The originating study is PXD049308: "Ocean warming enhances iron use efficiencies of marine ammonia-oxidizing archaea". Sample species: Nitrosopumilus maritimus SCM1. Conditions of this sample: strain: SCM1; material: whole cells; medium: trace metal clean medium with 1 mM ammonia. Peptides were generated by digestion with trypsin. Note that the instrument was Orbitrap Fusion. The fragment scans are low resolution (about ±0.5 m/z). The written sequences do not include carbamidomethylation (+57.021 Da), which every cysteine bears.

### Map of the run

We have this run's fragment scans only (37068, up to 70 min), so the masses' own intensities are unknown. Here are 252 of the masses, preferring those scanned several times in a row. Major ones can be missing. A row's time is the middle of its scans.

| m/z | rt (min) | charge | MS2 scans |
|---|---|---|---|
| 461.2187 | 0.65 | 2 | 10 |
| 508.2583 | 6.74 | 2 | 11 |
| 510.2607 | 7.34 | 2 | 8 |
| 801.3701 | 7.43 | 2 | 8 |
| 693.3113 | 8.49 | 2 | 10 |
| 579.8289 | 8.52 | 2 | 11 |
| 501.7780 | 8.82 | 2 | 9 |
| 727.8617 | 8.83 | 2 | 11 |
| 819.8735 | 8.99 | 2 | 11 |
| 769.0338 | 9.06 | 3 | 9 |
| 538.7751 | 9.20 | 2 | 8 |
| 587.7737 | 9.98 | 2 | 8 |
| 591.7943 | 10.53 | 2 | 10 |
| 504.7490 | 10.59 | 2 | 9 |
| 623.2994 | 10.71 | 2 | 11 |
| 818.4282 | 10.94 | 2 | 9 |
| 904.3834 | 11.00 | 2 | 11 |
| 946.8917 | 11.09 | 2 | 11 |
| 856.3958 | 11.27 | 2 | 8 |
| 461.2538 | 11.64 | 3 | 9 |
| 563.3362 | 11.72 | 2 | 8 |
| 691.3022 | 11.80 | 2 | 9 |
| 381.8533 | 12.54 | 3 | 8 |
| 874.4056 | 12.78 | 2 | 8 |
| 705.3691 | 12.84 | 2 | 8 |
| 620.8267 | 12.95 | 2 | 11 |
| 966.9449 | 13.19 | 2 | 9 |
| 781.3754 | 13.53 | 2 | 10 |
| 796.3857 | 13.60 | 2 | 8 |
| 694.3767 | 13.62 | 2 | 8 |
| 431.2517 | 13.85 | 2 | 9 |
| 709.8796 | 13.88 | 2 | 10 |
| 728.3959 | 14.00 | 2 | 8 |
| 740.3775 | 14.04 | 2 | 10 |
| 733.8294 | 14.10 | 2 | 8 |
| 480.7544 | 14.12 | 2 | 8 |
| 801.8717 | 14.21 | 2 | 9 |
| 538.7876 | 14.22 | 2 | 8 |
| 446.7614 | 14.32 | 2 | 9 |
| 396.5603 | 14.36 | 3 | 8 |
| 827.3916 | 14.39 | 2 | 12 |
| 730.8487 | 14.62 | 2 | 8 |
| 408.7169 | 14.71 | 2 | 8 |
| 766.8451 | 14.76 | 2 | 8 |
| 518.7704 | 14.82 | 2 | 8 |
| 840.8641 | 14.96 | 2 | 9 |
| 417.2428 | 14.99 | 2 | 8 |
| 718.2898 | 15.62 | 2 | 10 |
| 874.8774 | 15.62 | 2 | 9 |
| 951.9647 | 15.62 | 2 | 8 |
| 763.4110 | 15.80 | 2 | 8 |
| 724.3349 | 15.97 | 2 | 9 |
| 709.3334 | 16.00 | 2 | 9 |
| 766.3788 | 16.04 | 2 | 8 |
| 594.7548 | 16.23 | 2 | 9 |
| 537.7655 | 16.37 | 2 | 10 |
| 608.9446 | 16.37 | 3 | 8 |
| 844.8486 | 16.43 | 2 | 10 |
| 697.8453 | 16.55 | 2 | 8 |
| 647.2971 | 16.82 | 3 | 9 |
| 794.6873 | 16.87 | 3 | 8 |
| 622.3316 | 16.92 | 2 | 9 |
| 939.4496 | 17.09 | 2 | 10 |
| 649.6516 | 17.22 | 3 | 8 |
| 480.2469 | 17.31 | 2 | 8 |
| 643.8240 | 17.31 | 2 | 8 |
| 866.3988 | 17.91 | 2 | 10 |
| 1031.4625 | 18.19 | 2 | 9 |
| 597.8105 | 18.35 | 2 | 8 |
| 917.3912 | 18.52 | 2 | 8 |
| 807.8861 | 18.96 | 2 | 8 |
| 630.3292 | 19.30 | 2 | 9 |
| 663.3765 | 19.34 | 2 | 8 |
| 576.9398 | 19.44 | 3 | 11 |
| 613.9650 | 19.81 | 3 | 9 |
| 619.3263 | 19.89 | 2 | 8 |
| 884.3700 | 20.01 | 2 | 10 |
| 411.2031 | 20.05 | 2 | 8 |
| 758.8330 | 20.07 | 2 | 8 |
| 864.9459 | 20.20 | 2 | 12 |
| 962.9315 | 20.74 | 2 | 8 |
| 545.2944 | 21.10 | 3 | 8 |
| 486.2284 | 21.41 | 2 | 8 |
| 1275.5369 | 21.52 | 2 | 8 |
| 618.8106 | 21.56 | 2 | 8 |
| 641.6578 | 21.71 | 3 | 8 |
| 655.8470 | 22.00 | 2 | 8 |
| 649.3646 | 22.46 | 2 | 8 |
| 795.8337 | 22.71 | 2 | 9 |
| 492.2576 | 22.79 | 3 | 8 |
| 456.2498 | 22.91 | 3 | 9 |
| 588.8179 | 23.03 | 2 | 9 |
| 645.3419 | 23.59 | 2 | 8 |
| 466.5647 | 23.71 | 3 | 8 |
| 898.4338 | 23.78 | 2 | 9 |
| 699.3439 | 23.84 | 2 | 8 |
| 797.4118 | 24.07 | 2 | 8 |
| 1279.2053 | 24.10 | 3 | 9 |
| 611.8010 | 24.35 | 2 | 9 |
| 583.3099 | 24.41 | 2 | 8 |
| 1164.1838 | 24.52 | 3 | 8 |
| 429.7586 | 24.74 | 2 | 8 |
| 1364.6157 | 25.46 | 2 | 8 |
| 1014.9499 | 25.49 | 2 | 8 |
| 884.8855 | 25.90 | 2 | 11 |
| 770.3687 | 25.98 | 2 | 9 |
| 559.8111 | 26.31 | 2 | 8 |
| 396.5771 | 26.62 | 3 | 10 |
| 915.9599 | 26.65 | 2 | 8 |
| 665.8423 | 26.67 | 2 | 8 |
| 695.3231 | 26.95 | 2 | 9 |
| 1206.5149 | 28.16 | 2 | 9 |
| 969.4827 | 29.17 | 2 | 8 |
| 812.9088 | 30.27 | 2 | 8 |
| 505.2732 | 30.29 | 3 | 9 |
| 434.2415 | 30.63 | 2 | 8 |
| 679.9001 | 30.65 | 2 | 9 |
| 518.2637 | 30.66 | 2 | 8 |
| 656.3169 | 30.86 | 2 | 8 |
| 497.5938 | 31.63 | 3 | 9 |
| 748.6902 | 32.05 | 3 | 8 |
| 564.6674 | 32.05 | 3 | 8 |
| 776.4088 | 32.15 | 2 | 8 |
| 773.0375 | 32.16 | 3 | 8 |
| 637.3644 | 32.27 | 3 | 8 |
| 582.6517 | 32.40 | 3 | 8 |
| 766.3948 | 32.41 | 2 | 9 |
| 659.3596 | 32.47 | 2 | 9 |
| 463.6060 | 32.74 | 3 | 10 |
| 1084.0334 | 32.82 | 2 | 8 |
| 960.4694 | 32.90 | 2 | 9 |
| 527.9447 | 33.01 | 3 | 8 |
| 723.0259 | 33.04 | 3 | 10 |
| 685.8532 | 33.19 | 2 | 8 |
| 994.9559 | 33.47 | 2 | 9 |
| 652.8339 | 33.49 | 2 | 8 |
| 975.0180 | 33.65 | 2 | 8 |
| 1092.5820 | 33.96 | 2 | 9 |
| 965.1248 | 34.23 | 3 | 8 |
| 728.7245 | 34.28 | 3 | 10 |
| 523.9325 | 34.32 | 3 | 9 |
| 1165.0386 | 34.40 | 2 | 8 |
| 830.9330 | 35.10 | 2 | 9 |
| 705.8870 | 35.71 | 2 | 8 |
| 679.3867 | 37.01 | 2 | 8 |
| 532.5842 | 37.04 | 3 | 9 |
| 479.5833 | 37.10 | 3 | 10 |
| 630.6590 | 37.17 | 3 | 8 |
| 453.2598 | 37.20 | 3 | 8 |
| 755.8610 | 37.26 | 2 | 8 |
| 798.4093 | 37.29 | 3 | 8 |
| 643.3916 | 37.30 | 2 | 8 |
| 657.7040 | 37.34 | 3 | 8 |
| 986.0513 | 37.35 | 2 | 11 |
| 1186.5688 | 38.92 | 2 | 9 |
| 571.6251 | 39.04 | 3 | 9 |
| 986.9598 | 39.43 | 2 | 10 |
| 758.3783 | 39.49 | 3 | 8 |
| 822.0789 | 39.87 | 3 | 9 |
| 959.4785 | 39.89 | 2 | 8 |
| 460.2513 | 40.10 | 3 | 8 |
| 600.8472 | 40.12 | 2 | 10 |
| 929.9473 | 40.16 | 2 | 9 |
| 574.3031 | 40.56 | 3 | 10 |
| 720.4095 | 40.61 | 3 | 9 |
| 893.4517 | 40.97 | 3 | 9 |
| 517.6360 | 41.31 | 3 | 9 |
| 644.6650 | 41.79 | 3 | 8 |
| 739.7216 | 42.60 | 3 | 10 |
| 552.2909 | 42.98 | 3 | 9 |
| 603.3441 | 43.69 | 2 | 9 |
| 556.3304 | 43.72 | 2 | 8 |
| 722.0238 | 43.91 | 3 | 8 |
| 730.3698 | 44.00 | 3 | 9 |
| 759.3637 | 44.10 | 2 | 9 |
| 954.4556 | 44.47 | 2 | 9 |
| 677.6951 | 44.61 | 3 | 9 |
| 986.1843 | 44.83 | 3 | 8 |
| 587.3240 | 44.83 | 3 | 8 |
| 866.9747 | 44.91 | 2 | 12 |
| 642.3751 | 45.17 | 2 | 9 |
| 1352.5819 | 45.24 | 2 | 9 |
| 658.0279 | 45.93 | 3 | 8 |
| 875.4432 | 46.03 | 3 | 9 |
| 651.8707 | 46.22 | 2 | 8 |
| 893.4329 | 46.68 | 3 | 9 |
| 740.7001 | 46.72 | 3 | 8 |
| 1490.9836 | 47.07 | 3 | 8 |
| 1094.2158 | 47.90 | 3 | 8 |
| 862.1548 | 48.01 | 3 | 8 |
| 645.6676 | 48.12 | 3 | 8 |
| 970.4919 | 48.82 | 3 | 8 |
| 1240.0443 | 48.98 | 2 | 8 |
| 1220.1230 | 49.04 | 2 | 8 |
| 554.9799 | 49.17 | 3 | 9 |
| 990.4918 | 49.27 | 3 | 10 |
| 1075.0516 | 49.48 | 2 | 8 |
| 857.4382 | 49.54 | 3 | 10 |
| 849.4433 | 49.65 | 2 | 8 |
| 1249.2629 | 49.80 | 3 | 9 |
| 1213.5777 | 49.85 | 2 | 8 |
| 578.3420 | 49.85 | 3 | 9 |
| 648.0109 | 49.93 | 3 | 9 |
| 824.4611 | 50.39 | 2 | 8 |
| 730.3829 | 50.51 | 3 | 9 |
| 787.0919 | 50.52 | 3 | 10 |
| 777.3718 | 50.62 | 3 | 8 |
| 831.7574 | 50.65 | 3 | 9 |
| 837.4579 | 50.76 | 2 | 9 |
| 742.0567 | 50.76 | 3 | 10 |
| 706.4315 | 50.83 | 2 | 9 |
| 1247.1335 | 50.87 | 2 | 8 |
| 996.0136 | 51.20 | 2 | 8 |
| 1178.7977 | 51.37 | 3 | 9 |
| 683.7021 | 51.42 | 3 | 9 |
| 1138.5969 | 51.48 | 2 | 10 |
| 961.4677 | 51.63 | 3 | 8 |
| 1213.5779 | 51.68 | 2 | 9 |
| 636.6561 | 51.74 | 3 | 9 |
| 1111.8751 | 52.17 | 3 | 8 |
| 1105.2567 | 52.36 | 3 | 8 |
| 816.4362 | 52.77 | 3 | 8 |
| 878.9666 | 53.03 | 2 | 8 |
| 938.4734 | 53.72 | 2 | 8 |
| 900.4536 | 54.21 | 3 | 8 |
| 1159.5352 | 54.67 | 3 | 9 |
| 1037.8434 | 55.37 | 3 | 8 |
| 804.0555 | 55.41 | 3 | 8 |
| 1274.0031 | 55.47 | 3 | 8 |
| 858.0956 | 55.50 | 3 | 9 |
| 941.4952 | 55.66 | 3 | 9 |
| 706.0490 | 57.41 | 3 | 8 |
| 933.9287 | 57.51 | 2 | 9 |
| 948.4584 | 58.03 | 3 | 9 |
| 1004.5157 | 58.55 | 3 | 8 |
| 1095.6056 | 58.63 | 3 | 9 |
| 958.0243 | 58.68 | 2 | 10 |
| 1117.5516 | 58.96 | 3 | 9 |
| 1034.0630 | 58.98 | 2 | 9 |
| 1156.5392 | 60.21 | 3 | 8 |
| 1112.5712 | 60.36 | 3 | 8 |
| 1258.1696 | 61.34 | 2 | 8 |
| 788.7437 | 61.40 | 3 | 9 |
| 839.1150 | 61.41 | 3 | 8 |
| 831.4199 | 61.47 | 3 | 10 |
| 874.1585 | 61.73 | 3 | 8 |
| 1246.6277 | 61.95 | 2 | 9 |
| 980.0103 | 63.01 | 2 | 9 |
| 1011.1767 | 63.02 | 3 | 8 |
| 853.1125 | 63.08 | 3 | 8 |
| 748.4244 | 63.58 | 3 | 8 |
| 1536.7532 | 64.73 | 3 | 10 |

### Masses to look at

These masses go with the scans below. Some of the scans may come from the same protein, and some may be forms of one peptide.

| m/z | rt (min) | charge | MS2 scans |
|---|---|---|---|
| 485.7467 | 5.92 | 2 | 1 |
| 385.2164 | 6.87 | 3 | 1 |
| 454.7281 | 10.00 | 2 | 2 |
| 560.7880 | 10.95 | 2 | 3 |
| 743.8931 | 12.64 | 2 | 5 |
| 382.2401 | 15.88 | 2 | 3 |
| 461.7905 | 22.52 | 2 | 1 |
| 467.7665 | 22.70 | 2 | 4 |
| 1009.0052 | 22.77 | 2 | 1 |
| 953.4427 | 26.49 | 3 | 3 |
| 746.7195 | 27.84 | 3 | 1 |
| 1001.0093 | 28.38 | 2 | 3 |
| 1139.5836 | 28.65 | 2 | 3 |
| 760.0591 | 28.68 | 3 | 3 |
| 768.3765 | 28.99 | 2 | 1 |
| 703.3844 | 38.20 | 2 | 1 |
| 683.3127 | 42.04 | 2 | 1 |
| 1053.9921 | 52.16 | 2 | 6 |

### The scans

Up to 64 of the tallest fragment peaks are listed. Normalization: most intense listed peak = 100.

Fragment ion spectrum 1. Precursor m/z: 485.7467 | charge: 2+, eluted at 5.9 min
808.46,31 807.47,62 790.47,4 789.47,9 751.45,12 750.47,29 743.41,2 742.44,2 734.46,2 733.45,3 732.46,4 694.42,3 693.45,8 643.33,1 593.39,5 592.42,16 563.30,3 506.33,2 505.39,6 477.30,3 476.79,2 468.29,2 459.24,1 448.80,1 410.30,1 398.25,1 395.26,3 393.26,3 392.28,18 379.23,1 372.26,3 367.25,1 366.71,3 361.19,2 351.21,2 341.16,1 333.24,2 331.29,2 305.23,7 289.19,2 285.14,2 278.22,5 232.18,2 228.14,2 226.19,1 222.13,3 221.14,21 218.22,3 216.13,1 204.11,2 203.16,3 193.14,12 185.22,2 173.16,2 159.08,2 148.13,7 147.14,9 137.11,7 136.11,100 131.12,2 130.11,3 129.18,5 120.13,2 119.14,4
Proposed sequence: YGGTSISSAK - firm
Source protein: Aspartokinase (Nmar_1754, A9A2X3)
Peak annotations: y1-H2O+ (129.18), y1+ (147.14), a2+ (193.14), b2-H2O+ (203.16), y2+ (218.22), b2+ (221.14), b3+ (278.22), y3+ (305.23), b4-H2O+ (361.19), y4+ (392.28), y4+ iso1 (393.26), prec-H2O++ (476.79), y5+ (505.39), y5+ iso1 (506.33), y6+ (592.42), y6+ iso1 (593.39), y7+ (693.45), y7+ iso1 (694.42), y8-H2O+ (732.46), y8+ (750.47), y8+ iso1 (751.45), y9-H2O+ (789.47), y9+ (807.47), y9+ iso1 (808.46)

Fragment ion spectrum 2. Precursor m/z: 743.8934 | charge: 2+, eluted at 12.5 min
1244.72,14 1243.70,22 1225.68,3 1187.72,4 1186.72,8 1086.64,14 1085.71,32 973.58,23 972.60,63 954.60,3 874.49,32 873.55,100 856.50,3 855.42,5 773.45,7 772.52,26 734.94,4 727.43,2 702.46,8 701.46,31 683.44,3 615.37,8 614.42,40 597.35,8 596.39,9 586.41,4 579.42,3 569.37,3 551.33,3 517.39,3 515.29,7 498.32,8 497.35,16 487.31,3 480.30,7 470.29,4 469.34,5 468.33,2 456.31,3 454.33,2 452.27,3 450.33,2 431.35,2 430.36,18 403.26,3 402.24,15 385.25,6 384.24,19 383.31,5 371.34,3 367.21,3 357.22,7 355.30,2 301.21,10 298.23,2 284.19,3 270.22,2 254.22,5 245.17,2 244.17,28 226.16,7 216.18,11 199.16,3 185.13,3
Proposed sequence: NEGTLVTASPSPSVK - firm
Source protein: Aspartokinase (Nmar_1754, A9A2X3)
Peak annotations: a2+ (216.18), b2-H2O+ (226.16), b2+ (244.17), b3-NH3+ (284.19), b3+ (301.21), b4-H2O+ (384.24), b4+ (402.24), b4+ iso1 (403.26), y4+ (430.36), y4+ iso1 (431.35), a5+ (487.31), b5-H2O+ (497.35), b5+ (515.29), y5+ (517.39), a6+ (586.41), b6-H2O+ or y6-H2O+ (596.39), y6+ or b6+ (614.42), y7-H2O+ (683.44), y7+ (701.46), y7+ iso1 (702.46), prec-H2O++ (734.94), y8+ (772.52), y8+ iso1 (773.45), y9+ (873.55), y9+ iso1 (874.49), y10-H2O+ (954.60), y10+ (972.60), y10+ iso1 (973.58), y11+ (1085.71), y11+ iso1 (1086.64), y12+ (1186.72), y12+ iso1 (1187.72), y13-H2O+ (1225.68), y13+ (1243.70), y13+ iso1 (1244.72)

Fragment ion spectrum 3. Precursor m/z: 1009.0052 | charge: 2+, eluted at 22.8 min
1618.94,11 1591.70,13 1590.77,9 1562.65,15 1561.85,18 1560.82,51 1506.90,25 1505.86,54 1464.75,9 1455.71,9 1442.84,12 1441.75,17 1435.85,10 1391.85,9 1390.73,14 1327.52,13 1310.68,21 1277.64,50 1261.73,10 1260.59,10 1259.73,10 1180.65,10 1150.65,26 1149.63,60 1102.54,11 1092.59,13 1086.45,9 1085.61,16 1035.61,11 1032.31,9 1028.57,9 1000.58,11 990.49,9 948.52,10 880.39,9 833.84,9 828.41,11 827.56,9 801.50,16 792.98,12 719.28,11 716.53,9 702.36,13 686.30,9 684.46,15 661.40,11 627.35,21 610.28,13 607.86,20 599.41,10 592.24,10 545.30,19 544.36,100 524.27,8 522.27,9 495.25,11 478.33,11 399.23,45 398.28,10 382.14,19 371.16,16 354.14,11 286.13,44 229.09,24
Proposed sequence: NNGLIDIQGGSM[Oxidation]VGTPGTAAK - firm
Source protein: Aspartokinase (Nmar_1754, A9A2X3)
Peak annotations: b2+ (229.09), b3+ (286.13), a4+ (371.16), b4-NH3+ (382.14), b4+ (399.23), b5-NH3+ (495.25), y6+ (544.36), y6+ iso1 (545.30), a6+ (599.41), b6-NH3+ (610.28), b6+ (627.35), y8-H2O+ (684.46), y8+ (702.36), y9+ (801.50), y10+ (948.52), y11+ (1035.61), y12+ (1092.59), y13+ (1149.63), y13+ iso1 (1150.65), y14+ (1277.64), y15+ (1390.73), y15+ iso1 (1391.85), b15-H2O+ (1455.71), y16+ (1505.86), y16+ iso1 (1506.90), y17+ (1618.94)

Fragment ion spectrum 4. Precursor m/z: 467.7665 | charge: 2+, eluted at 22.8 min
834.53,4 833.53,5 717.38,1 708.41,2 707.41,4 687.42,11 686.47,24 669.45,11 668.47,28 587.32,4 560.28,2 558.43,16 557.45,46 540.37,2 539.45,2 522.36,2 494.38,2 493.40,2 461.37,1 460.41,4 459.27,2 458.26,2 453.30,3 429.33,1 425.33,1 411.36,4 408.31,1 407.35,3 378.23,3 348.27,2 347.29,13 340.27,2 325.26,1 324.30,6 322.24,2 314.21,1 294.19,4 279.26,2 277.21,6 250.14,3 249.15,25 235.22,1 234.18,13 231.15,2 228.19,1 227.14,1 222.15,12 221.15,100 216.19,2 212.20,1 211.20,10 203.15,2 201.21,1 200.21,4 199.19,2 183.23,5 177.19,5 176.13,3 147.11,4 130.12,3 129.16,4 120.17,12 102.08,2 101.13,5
Proposed sequence: TFEPLLSK - firm
Source protein: Aspartokinase (Nmar_1754, A9A2X3)
Peak annotations: F immonium (120.17), y1-H2O+ (129.16), y1+ (147.11), y2-H2O+ (216.19), a2+ (221.15), y2+ (234.18), b2+ (249.15), y5++ (279.26), y3+ (347.29), b3+ (378.23), y4+ (460.41), y4+ iso1 (461.37), y5-H2O+ (539.45), y5+ (557.45), y5+ iso1 (558.43), y6-H2O+ (668.47), y6+ (686.47), y6+ iso1 (687.42), y7+ (833.53), y7+ iso1 (834.53)

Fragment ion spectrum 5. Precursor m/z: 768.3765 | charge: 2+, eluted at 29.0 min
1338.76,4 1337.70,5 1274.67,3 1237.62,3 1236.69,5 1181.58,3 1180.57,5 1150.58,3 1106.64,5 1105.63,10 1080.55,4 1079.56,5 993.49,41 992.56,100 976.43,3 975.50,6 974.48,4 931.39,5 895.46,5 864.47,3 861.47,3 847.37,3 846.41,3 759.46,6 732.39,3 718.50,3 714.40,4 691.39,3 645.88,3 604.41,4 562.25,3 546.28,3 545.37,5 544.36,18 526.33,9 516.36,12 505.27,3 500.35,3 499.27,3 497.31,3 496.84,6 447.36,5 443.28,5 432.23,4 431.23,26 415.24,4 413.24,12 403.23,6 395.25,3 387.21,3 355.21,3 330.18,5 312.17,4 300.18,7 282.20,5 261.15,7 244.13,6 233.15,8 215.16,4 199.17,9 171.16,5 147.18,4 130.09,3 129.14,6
Proposed sequence: TPTMIPGFEDSVNK - firm
Source protein: DNA primase large subunit PriL (priL, A9A556)
Peak annotations: y1-H2O+ (129.14), y1+ (147.18), a2+ (171.16), b2+ (199.17), y2-NH3+ (244.13), y2+ (261.15), b3-H2O+ (282.20), b3+ (300.18), a4+ (403.23), b4-H2O+ (413.24), b4+ (431.23), b4+ iso1 (432.23), y4+ (447.36), y9++ (496.84), a5+ (516.36), b5-H2O+ (526.33), b5+ (544.36), y5+ (562.25), y6+ (691.39), prec-H2O++ (759.46), y8+ (895.46), y9-NH3+ (975.50), y9-NH3+ iso1 (976.43), y9+ (992.56), y9+ iso1 (993.49), y10+ (1105.63), y10+ iso1 (1106.64), y11+ (1236.69), y11+ iso1 (1237.62), y12+ (1337.70), y12+ iso1 (1338.76)

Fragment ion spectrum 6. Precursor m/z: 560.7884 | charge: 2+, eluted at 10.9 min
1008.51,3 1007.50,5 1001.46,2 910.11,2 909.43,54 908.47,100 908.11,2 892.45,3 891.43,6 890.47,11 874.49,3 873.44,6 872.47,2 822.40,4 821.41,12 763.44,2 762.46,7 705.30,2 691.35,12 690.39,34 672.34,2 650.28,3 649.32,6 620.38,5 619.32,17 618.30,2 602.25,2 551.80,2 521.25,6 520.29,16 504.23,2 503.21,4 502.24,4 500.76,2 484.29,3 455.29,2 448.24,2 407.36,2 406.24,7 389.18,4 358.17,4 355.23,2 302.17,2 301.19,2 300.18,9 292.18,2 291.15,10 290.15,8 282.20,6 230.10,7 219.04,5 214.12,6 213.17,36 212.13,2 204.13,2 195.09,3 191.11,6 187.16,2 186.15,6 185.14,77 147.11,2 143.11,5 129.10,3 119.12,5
Proposed sequence: LVSMAVNDSGK - firm
Source protein: Aspartokinase (Nmar_1754, A9A2X3)
Peak annotations: y1-H2O+ (129.10), y1+ (147.11), a2+ (185.14), b2-H2O+ (195.09), y2+ (204.13), b2+ (213.17), b3-H2O+ (282.20), y3+ (291.15), b3+ (300.18), y4-NH3+ (389.18), y4+ (406.24), y4+ iso1 (407.36), b5-H2O+ (484.29), y5+ (520.29), y5+ iso1 (521.25), prec-H2O++ (551.80), y6-NH3+ (602.25), y6+ (619.32), y6+ iso1 (620.38), y7+ (690.39), y7+ iso1 (691.35), y8+ (821.41), y8+ iso1 (822.40), y9-H2O+ (890.47), y9+ (908.47), y9+ iso1 (909.43), y10+ (1007.50), y10+ iso1 (1008.51)

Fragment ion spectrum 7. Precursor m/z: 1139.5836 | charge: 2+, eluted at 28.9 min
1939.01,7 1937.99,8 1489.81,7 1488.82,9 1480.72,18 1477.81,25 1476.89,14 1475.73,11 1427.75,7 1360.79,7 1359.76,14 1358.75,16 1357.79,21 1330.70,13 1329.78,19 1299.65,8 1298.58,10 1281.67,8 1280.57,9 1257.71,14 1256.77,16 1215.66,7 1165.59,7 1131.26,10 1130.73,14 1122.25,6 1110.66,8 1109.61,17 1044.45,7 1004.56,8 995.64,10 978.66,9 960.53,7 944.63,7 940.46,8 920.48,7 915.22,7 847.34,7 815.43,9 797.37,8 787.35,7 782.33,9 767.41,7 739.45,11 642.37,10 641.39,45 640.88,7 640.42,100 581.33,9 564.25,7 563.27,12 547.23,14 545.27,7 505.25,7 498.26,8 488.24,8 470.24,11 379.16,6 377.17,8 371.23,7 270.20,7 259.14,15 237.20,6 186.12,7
Proposed sequence: EVGIVTDSNFGESKPLIDTTR - good
Source protein: Aspartokinase (Nmar_1754, A9A2X3)
Peak annotations: y2-NH3+ (259.14), a4+ (371.23), y3+ (377.17), a5+ (470.24), b5+ (498.26), b6-H2O+ (581.33), y13++ (739.45), y7-H2O+ (797.37), y7+ (815.43), b9+ (915.22), y17++ (940.46), b10-H2O+ (1044.45), prec-H2O++ (1130.73), y13+ (1477.81)

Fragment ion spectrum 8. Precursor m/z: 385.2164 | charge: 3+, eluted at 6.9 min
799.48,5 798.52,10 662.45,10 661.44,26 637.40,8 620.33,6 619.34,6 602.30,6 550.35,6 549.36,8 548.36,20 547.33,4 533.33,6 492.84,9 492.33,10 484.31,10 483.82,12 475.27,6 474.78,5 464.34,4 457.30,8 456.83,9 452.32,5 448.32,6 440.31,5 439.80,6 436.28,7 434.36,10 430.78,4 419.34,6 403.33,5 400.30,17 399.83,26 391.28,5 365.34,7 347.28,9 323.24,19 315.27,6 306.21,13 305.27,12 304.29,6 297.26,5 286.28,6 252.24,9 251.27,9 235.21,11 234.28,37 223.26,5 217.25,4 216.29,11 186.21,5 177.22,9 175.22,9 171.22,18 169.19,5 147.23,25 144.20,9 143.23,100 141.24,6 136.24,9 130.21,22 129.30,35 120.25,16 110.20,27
Proposed sequence: AVANHLNSLSK - firm
Source protein: Aspartokinase (Nmar_1754, A9A2X3)
Peak annotations: H immonium (110.20), y1-H2O+ (129.30), a2+ (143.23), y1+ (147.23), b2+ (171.22), y2+ (234.28), y3+ (347.28), y7++ (399.83), y4+ (434.36), y8++ (456.83), b5-H2O+ (475.27), y9++ (492.33), y5+ (548.36), y5+ iso1 (549.36), y6+ (661.44), y6+ iso1 (662.45), y7+ (798.52), y7+ iso1 (799.48)

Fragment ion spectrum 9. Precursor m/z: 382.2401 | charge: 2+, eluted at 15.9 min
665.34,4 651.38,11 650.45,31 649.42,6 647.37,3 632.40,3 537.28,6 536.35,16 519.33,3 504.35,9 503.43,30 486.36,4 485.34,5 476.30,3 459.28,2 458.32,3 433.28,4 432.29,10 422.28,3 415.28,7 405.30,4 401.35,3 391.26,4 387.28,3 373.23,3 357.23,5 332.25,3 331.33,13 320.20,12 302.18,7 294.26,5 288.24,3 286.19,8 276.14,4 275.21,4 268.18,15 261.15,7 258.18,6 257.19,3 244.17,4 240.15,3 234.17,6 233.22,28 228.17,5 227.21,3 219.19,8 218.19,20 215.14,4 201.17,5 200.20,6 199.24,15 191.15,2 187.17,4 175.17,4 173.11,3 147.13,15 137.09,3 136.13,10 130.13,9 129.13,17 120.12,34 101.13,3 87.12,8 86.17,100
Proposed sequence: IFATLAK - firm
Source protein: Aspartokinase (Nmar_1754, A9A2X3)
Peak annotations: F immonium (120.12), y1-H2O+ (129.13), y1+ (147.13), y2+ (218.19), a2+ (233.22), b2+ (261.15), y3+ (331.33), b3+ (332.25), a4+ (405.30), y4+ (432.29), b4+ (433.28), y5-H2O+ (485.34), y5+ (503.43), y5+ iso1 (504.35), y6-H2O+ (632.40), y6+ (650.45), y6+ iso1 (651.38)

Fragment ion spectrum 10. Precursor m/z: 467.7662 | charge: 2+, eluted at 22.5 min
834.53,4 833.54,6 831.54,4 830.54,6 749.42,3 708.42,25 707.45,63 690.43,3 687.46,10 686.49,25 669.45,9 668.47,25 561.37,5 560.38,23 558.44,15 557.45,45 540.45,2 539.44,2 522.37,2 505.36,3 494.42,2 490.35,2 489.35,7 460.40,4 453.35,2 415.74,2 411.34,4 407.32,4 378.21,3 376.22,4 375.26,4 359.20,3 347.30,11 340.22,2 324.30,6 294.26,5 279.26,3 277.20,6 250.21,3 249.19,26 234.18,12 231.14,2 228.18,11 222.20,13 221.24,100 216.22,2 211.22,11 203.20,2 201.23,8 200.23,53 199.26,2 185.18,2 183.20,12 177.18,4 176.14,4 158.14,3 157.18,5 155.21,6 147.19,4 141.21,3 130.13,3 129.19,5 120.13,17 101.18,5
The same precursor as scan 4 and at about the same time. The peaks in common include scan 4's y1+, y2+, y3+, y4+, y5+, y5++, y6+ and y7+.
Proposed sequence: TFEPLLSK - firm
Source protein: Aspartokinase (Nmar_1754, A9A2X3)
Peak annotations: F immonium (120.13), y1-H2O+ (129.19), y1+ (147.19), y2-H2O+ (216.22), a2+ (221.24), b2-H2O+ (231.14), y2+ (234.18), b2+ (249.19), y5++ (279.26), y3+ (347.30), b3+ (378.21), y4+ (460.40), y5-H2O+ (539.44), y5-NH3+ (540.45), y5+ (557.45), y5+ iso1 (558.44), a5+ (560.38), y6-H2O+ (668.47), y6+ (686.49), y6+ iso1 (687.46), y7+ (833.54), y7+ iso1 (834.53)

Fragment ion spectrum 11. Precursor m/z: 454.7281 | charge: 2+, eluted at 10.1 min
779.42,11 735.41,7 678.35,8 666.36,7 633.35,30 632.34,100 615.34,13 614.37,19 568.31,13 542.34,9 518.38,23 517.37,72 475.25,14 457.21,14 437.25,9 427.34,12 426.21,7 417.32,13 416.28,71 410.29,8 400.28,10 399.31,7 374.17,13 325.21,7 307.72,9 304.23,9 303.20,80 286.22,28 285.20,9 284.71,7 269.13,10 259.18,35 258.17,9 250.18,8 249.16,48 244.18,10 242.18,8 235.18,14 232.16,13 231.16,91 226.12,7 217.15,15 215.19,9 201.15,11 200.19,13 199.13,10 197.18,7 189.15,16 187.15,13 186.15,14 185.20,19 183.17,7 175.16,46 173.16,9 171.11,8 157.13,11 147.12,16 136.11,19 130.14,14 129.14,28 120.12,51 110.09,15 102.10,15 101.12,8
Proposed sequence: EFDTIQR - firm
Source protein: Uncharacterized protein (Nmar_1679, A9A2P8)
Peak annotations: a1+ (102.10), F immonium (120.12), y1-H2O+ (157.13), y1+ (175.16), a2+ (249.16), b2-H2O+ or y4++ (259.18), y2-H2O+ (285.20), y2+ (303.20), b3-H2O+ (374.17), y3-NH3+ (399.31), y3+ (416.28), y3+ iso1 (417.32), b4-H2O+ (475.25), y4+ (517.37), y4+ iso1 (518.38), y5-H2O+ (614.37), y5+ (632.34), y5+ iso1 (633.35), y6+ (779.42)

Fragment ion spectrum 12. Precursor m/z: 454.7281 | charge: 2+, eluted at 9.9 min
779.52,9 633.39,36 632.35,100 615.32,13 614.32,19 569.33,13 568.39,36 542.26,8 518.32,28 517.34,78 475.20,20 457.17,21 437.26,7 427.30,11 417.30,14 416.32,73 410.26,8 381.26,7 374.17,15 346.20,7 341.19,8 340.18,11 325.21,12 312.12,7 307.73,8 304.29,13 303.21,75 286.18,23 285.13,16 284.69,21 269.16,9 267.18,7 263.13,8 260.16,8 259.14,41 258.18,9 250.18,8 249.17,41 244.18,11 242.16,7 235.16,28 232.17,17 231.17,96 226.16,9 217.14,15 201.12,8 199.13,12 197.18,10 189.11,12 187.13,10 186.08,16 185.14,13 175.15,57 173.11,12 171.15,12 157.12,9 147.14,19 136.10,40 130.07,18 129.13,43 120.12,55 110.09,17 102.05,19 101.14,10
The same precursor as scan 11 and at about the same time. Shared peaks include scan 11's y1+, y2+, y3+, y4+, y5+ and y6+.
Proposed sequence: EFDTIQR - firm
Source protein: Uncharacterized protein (Nmar_1679, A9A2P8)
Peak annotations: a1+ (102.05), F immonium (120.12), y1-H2O+ (157.12), y1+ (175.15), a2+ (249.17), b2-H2O+ or y4++ (259.14), y2-NH3+ (286.18), y2+ (303.21), b3-H2O+ (374.17), y6-H2O++ (381.26), y3+ (416.32), y3+ iso1 (417.30), b4-H2O+ (475.20), y4+ (517.34), y4+ iso1 (518.32), y5-H2O+ (614.32), y5+ (632.35), y5+ iso1 (633.39), y6+ (779.52)

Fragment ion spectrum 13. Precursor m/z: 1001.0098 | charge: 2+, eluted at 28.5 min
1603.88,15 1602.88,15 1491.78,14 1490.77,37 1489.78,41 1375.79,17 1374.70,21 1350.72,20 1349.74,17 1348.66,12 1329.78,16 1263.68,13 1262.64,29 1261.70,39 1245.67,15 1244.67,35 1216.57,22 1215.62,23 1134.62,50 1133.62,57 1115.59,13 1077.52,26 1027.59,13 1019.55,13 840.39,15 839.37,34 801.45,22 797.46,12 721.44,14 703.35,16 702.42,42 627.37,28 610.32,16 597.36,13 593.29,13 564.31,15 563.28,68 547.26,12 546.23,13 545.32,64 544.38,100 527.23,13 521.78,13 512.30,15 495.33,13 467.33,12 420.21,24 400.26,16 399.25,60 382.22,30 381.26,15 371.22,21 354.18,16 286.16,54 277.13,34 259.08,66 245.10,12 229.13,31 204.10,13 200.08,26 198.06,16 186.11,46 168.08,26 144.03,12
Relative to scan 3, this peptide measures about 15.99 Da lighter. Shared peaks include that scan's b2+, b3+, b4+, b6+, y6+, y8+ and y9+. Moved by the same mass: that scan's y11+ to 1019.55, y13+ to 1133.62, y14+ to 1261.70, y15+ to 1374.70, y16+ to 1489.78.
Proposed sequence: NNGLIDIQGGSMVGTPGTAAK - firm
Source protein: Aspartokinase (Nmar_1754, A9A2X3)
Peak annotations: y2-H2O+ (200.08), b2+ (229.13), b3+ (286.16), a4+ (371.22), b4-H2O+ (381.26), b4-NH3+ (382.22), b4+ (399.25), b4+ iso1 (400.26), b5-NH3+ (495.33), b5+ (512.30), y6-NH3+ (527.23), y6+ (544.38), b6-NH3+ (610.32), b6+ (627.37), y8+ (702.42), y8+ iso1 (703.35), y9+ (801.45), y11+ (1019.55), y13-H2O+ (1115.59), y13+ (1133.62), y13+ iso1 (1134.62), y14-NH3+ (1244.67), y14-NH3+ iso1 (1245.67), y14+ (1261.70), y14+ iso1 (1262.64), y15+ (1374.70), y15+ iso1 (1375.79), y16+ (1489.78), y16+ iso1 (1490.77), y17+ (1602.88), y17+ iso1 (1603.88)

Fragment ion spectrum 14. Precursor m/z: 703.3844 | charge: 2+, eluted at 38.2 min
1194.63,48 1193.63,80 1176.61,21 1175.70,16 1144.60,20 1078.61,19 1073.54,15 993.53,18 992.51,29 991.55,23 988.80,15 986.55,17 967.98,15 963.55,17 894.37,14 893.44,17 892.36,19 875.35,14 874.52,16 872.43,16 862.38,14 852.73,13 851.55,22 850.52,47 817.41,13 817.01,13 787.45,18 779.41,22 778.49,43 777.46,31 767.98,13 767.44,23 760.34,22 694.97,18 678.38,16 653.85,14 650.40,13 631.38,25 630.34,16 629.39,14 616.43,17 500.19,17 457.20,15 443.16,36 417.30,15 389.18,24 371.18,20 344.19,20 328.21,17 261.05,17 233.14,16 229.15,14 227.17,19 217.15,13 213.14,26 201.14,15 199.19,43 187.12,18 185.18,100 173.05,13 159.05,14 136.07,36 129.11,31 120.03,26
Proposed sequence: VIDDLFSVQIEK - firm
Source protein: DNA primase large subunit PriL (priL, A9A556)
Peak annotations: F immonium (120.03), y1-H2O+ (129.11), a2+ (185.18), b2+ (213.14), b3+ (328.21), y3+ (389.18), b4+ (443.16), y5+ (616.43), y11++ (653.85), y7+ (850.52), y7+ iso1 (851.55), y8+ (963.55), y9+ (1078.61), y10-NH3+ (1176.61), y10+ (1193.63), y10+ iso1 (1194.63)

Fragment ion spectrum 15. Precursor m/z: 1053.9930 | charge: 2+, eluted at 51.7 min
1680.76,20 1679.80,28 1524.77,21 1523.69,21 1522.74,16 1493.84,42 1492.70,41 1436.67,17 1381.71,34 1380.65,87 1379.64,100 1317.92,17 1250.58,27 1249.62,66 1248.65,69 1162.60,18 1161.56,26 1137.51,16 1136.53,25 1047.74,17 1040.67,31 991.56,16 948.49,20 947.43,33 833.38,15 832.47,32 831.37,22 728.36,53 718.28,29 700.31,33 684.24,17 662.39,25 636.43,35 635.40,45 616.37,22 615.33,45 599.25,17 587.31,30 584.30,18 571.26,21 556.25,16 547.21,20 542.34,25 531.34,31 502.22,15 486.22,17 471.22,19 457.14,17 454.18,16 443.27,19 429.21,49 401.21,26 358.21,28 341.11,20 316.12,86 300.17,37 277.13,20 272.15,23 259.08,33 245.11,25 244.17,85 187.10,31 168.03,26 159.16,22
Proposed sequence: ADEIWLMSDVDGLMTADPK - firm
Source protein: Aspartokinase (Nmar_1754, A9A2X3)
Peak annotations: W immonium (159.16), b2+ (187.10), y2+ (244.17), b3+ (316.12), y3-H2O+ (341.11), a4+ (401.21), b4+ (429.21), y5+ (531.34), a5+ (587.31), b5+ (615.33), b5+ iso1 (616.37), y6+ (662.39), b6+ (728.36), y8+ (832.47), y8+ iso1 (833.38), y9+ (947.43), y9+ iso1 (948.49), y11+ (1161.56), y11+ iso1 (1162.60), y12+ (1248.65), y12+ iso1 (1249.62), y13+ (1379.64), y13+ iso1 (1380.65), y14+ (1492.70), y14+ iso1 (1493.84)

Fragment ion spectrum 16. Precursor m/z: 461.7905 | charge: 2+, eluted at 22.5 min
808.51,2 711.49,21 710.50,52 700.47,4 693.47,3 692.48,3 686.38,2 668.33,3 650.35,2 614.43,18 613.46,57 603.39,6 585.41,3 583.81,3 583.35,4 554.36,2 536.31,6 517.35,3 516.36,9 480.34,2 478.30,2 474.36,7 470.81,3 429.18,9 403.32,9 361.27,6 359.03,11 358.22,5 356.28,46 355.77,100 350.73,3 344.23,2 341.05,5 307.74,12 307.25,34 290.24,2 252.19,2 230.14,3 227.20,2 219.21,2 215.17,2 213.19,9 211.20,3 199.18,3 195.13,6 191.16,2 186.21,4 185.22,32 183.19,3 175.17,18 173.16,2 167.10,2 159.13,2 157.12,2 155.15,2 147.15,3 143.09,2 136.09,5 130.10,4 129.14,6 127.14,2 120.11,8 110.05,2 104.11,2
Proposed sequence: VIPPLIDR - firm
Source protein: Sodium/hydrogen exchanger (Nmar_0446, A9A5E3)
Peak annotations: y1-H2O+ (157.12), y1+ (175.17), a2+ (185.22), b2-H2O+ (195.13), b2+ (213.19), y2+ (290.24), y5++ (307.25), y6++ (355.77), y3+ (403.32), y4+ (516.36), y4+ iso1 (517.35), y5+ (613.46), y5+ iso1 (614.43), y6-H2O+ (692.48), y6+ (710.50), y6+ iso1 (711.49)

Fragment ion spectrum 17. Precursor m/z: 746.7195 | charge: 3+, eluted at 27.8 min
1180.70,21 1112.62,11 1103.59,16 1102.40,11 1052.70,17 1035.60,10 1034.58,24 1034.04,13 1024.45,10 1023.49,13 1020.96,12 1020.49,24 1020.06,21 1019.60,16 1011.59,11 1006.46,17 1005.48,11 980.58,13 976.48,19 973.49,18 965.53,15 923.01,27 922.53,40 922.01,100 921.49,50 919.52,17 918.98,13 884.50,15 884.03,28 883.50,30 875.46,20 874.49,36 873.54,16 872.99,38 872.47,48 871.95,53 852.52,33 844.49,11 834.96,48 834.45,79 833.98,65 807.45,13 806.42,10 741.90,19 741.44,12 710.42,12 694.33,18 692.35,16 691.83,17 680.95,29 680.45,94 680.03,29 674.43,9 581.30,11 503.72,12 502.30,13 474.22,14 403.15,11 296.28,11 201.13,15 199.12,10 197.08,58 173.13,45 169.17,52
Proposed sequence: TVPVVGGFVGADQHGHVTTFGR - good
Source protein: Aspartokinase (Nmar_1754, A9A2X3)
Peak annotations: a2+ (173.13), b2+ (201.13), y5+ (581.30), y6+ (680.45), y13++ (691.83), y14++ (741.44), y17++ (871.95), y8+ (874.49), y8+ iso1 (875.46), y18++ (921.49), y9+ (1011.59), y20++ (1019.60), b21-H2O++ (1023.49)

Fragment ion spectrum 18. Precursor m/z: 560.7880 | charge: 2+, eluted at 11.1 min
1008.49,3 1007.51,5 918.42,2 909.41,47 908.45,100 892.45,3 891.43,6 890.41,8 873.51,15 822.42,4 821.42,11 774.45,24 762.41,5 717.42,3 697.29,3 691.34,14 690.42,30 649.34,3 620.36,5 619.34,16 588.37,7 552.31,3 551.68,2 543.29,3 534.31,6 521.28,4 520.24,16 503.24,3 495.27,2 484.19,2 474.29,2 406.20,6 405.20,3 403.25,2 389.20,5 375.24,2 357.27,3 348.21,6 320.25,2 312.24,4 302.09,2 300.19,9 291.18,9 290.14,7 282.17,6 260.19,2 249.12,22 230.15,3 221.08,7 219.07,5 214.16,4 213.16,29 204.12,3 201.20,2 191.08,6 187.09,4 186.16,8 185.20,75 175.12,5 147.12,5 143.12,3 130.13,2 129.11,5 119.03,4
Same precursor as scan 6 and at about the same time. Recurring here: that scan's y3+, y4+, y5+, y6+, y7+, y8+, y9+ and y10+.
Proposed sequence: LVSMAVNDSGK - firm
Source protein: Aspartokinase (Nmar_1754, A9A2X3)
Peak annotations: y1-H2O+ (129.11), y1+ (147.12), a2+ (185.20), y2+ (204.12), b2+ (213.16), b3-H2O+ (282.17), y3+ (291.18), b3+ (300.19), y4-NH3+ (389.20), a4+ (403.25), y4+ (406.20), a5+ (474.29), b5-H2O+ (484.19), y5-NH3+ (503.24), y5+ (520.24), y5+ iso1 (521.28), y6+ (619.34), y6+ iso1 (620.36), y7+ (690.42), y7+ iso1 (691.34), b7-H2O+ (697.29), y8+ (821.42), y8+ iso1 (822.42), y9-H2O+ (890.41), y9+ (908.45), y9+ iso1 (909.41), y10+ (1007.51), y10+ iso1 (1008.49)

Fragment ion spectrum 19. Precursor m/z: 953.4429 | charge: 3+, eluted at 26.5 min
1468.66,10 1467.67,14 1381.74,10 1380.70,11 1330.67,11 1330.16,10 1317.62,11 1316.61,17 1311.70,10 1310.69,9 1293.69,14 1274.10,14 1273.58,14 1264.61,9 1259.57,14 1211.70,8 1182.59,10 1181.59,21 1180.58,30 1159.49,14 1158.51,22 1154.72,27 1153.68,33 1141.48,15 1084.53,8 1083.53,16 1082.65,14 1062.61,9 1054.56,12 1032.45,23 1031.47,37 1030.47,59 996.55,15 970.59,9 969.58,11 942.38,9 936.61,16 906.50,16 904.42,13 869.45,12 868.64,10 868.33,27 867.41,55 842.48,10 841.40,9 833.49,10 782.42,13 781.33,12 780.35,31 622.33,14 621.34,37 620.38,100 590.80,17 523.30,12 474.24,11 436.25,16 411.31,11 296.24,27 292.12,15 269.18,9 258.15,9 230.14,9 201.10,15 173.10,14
Proposed sequence: VTLYQLNHLAGTSGSGTQYSCPSCEK - firm
Source protein: DNA primase large subunit PriL (priL, A9A556)
Peak annotations: a2+ (173.10), b2+ (201.10), b3-H2O+ (296.24), y3+ (436.25), y4+ (523.30), y5+ (620.38), y5+ iso1 (621.34), y6+ (780.35), y6+ iso1 (781.33), y7+ (867.41), y7+ iso1 (868.33), y18-H2O++ (936.61), b8+ (969.58), b8+ iso1 (970.59), b19++ (996.55), y8+ (1030.47), y8+ iso1 (1031.47), b9+ (1082.65), y9-NH3+ (1141.48), b10+ (1153.68), b10+ iso1 (1154.72), y9+ (1158.51), y9+ iso1 (1159.49), y10+ (1259.57), b12-H2O+ (1293.69), b12+ (1311.70), y11+ (1316.61), y11+ iso1 (1317.62)

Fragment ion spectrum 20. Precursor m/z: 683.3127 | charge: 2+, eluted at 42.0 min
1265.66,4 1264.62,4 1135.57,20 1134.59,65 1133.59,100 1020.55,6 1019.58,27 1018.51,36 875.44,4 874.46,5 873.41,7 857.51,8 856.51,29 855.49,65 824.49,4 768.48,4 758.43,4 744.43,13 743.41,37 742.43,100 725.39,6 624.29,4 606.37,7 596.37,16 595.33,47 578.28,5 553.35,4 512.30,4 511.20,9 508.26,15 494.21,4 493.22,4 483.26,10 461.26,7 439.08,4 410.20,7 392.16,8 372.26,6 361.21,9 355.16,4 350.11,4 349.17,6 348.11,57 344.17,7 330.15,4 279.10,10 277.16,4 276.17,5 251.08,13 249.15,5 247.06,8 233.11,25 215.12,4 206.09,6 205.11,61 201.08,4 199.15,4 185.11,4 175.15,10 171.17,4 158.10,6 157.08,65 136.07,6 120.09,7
Proposed sequence: TMDYLFSFGER - firm
Source protein: Aspartokinase (Nmar_1754, A9A2X3)
Peak annotations: F immonium (120.09), Y immonium (136.07), y1-H2O+ (157.08), y1+ (175.15), a2+ (205.11), b2-H2O+ (215.12), b2+ (233.11), b3-H2O+ (330.15), y3-NH3+ (344.17), b3+ (348.11), y3+ (361.21), a4+ (483.26), b4-H2O+ (493.22), y4+ (508.26), b4+ (511.20), b4+ iso1 (512.30), y5-NH3+ (578.28), y5+ (595.33), y5+ iso1 (596.37), b5-H2O+ (606.37), b5+ (624.29), y6-NH3+ (725.39), y6+ (742.43), y6+ iso1 (743.41), y7+ (855.49), y7+ iso1 (856.51), y8+ (1018.51), y8+ iso1 (1019.58), y9+ (1133.59), y9+ iso1 (1134.59), y10+ (1264.62), y10+ iso1 (1265.66)

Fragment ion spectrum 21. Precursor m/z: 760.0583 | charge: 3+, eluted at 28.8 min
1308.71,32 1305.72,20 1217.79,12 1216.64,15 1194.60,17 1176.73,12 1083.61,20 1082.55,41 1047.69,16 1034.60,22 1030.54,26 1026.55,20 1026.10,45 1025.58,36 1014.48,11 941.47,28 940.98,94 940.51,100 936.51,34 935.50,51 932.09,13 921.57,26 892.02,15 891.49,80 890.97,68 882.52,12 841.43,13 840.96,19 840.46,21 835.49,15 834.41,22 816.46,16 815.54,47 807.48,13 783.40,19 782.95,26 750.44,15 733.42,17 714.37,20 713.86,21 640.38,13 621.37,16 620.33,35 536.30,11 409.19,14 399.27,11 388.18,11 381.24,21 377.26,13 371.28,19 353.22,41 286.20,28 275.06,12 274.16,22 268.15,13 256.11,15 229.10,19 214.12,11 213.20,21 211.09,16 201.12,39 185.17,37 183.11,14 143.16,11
The same neutral mass as scan 7, at another charge and at about the same time. The peaks in common include scan 7's y3+, y7+ and y17++.
Proposed sequence: EVGIVTDSNFGESKPLIDTTR - firm
Source protein: Aspartokinase (Nmar_1754, A9A2X3)
Peak annotations: a2+ (201.12), b2-H2O+ (211.09), b2+ (229.10), b3-H2O+ (268.15), b3+ (286.20), a4+ (371.28), y3+ (377.26), b4-H2O+ (381.24), b4+ (399.27), b7+ (714.37), y14++ (782.95), y7+ (815.54), y7+ iso1 (816.46), y15++ (840.46), y16++ (890.97), y17++ (940.51), y19++ (1025.58), y9+ (1030.54), y11+ (1216.64), y11+ iso1 (1217.79)

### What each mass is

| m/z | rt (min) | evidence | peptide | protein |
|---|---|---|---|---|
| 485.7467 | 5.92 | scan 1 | YGGTSISSAK | Aspartokinase (A9A2X3) |
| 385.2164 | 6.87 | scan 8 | AVANHLNSLSK | Aspartokinase (A9A2X3) |
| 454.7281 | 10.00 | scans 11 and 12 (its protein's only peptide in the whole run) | EFDTIQR | Uncharacterized protein (A9A2P8) (rests on one peptide) |
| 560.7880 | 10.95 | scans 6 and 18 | LVSMAVNDSGK | Aspartokinase (A9A2X3) |
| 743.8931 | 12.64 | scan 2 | NEGTLVTASPSPSVK | Aspartokinase (A9A2X3) |
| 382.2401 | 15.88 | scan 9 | IFATLAK | Aspartokinase (A9A2X3) |
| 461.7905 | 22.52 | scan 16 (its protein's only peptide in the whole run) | VIPPLIDR | Sodium/hydrogen exchanger (A9A5E3) (rests on one peptide) |
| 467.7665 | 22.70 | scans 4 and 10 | TFEPLLSK | Aspartokinase (A9A2X3) |
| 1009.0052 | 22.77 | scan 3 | NNGLIDIQGGSM[Oxidation]VGTPGTAAK | Aspartokinase (A9A2X3) |
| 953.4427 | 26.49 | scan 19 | VTLYQLNHLAGTSGSGTQYSCPSCEK | priL |
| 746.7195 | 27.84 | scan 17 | TVPVVGGFVGADQHGHVTTFGR | Aspartokinase (A9A2X3) |
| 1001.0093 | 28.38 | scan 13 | NNGLIDIQGGSMVGTPGTAAK | Aspartokinase (A9A2X3) |
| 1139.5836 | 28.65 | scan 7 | EVGIVTDSNFGESKPLIDTTR | Aspartokinase (A9A2X3) |
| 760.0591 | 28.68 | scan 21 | EVGIVTDSNFGESKPLIDTTR | Aspartokinase (A9A2X3) |
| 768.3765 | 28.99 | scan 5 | TPTMIPGFEDSVNK | priL |
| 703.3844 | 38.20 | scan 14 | VIDDLFSVQIEK | priL |
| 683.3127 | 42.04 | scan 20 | TMDYLFSFGER | Aspartokinase (A9A2X3) |
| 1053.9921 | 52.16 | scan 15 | ADEIWLMSDVDGLMTADPK | Aspartokinase (A9A2X3) |

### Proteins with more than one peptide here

- Scans 1, 2, 3, 4, 6, 7, 8, 9, 10, 13, 15, 17, 18, 20 and 21: 11 peptides of Aspartokinase (Nmar_1754, A9A2X3). These scans cover residues 7-16, 20-30, 119-129, 134-144, 153-173, 188-209, 225-243, 274-281, 295-309 and 320-347 of its 467 residues.
- Scans 5, 14 and 19: 3 peptides of DNA primase large subunit PriL (priL, A9A556). These scans cover residues 130-141, 205-218 and 289-314 of its 341 residues.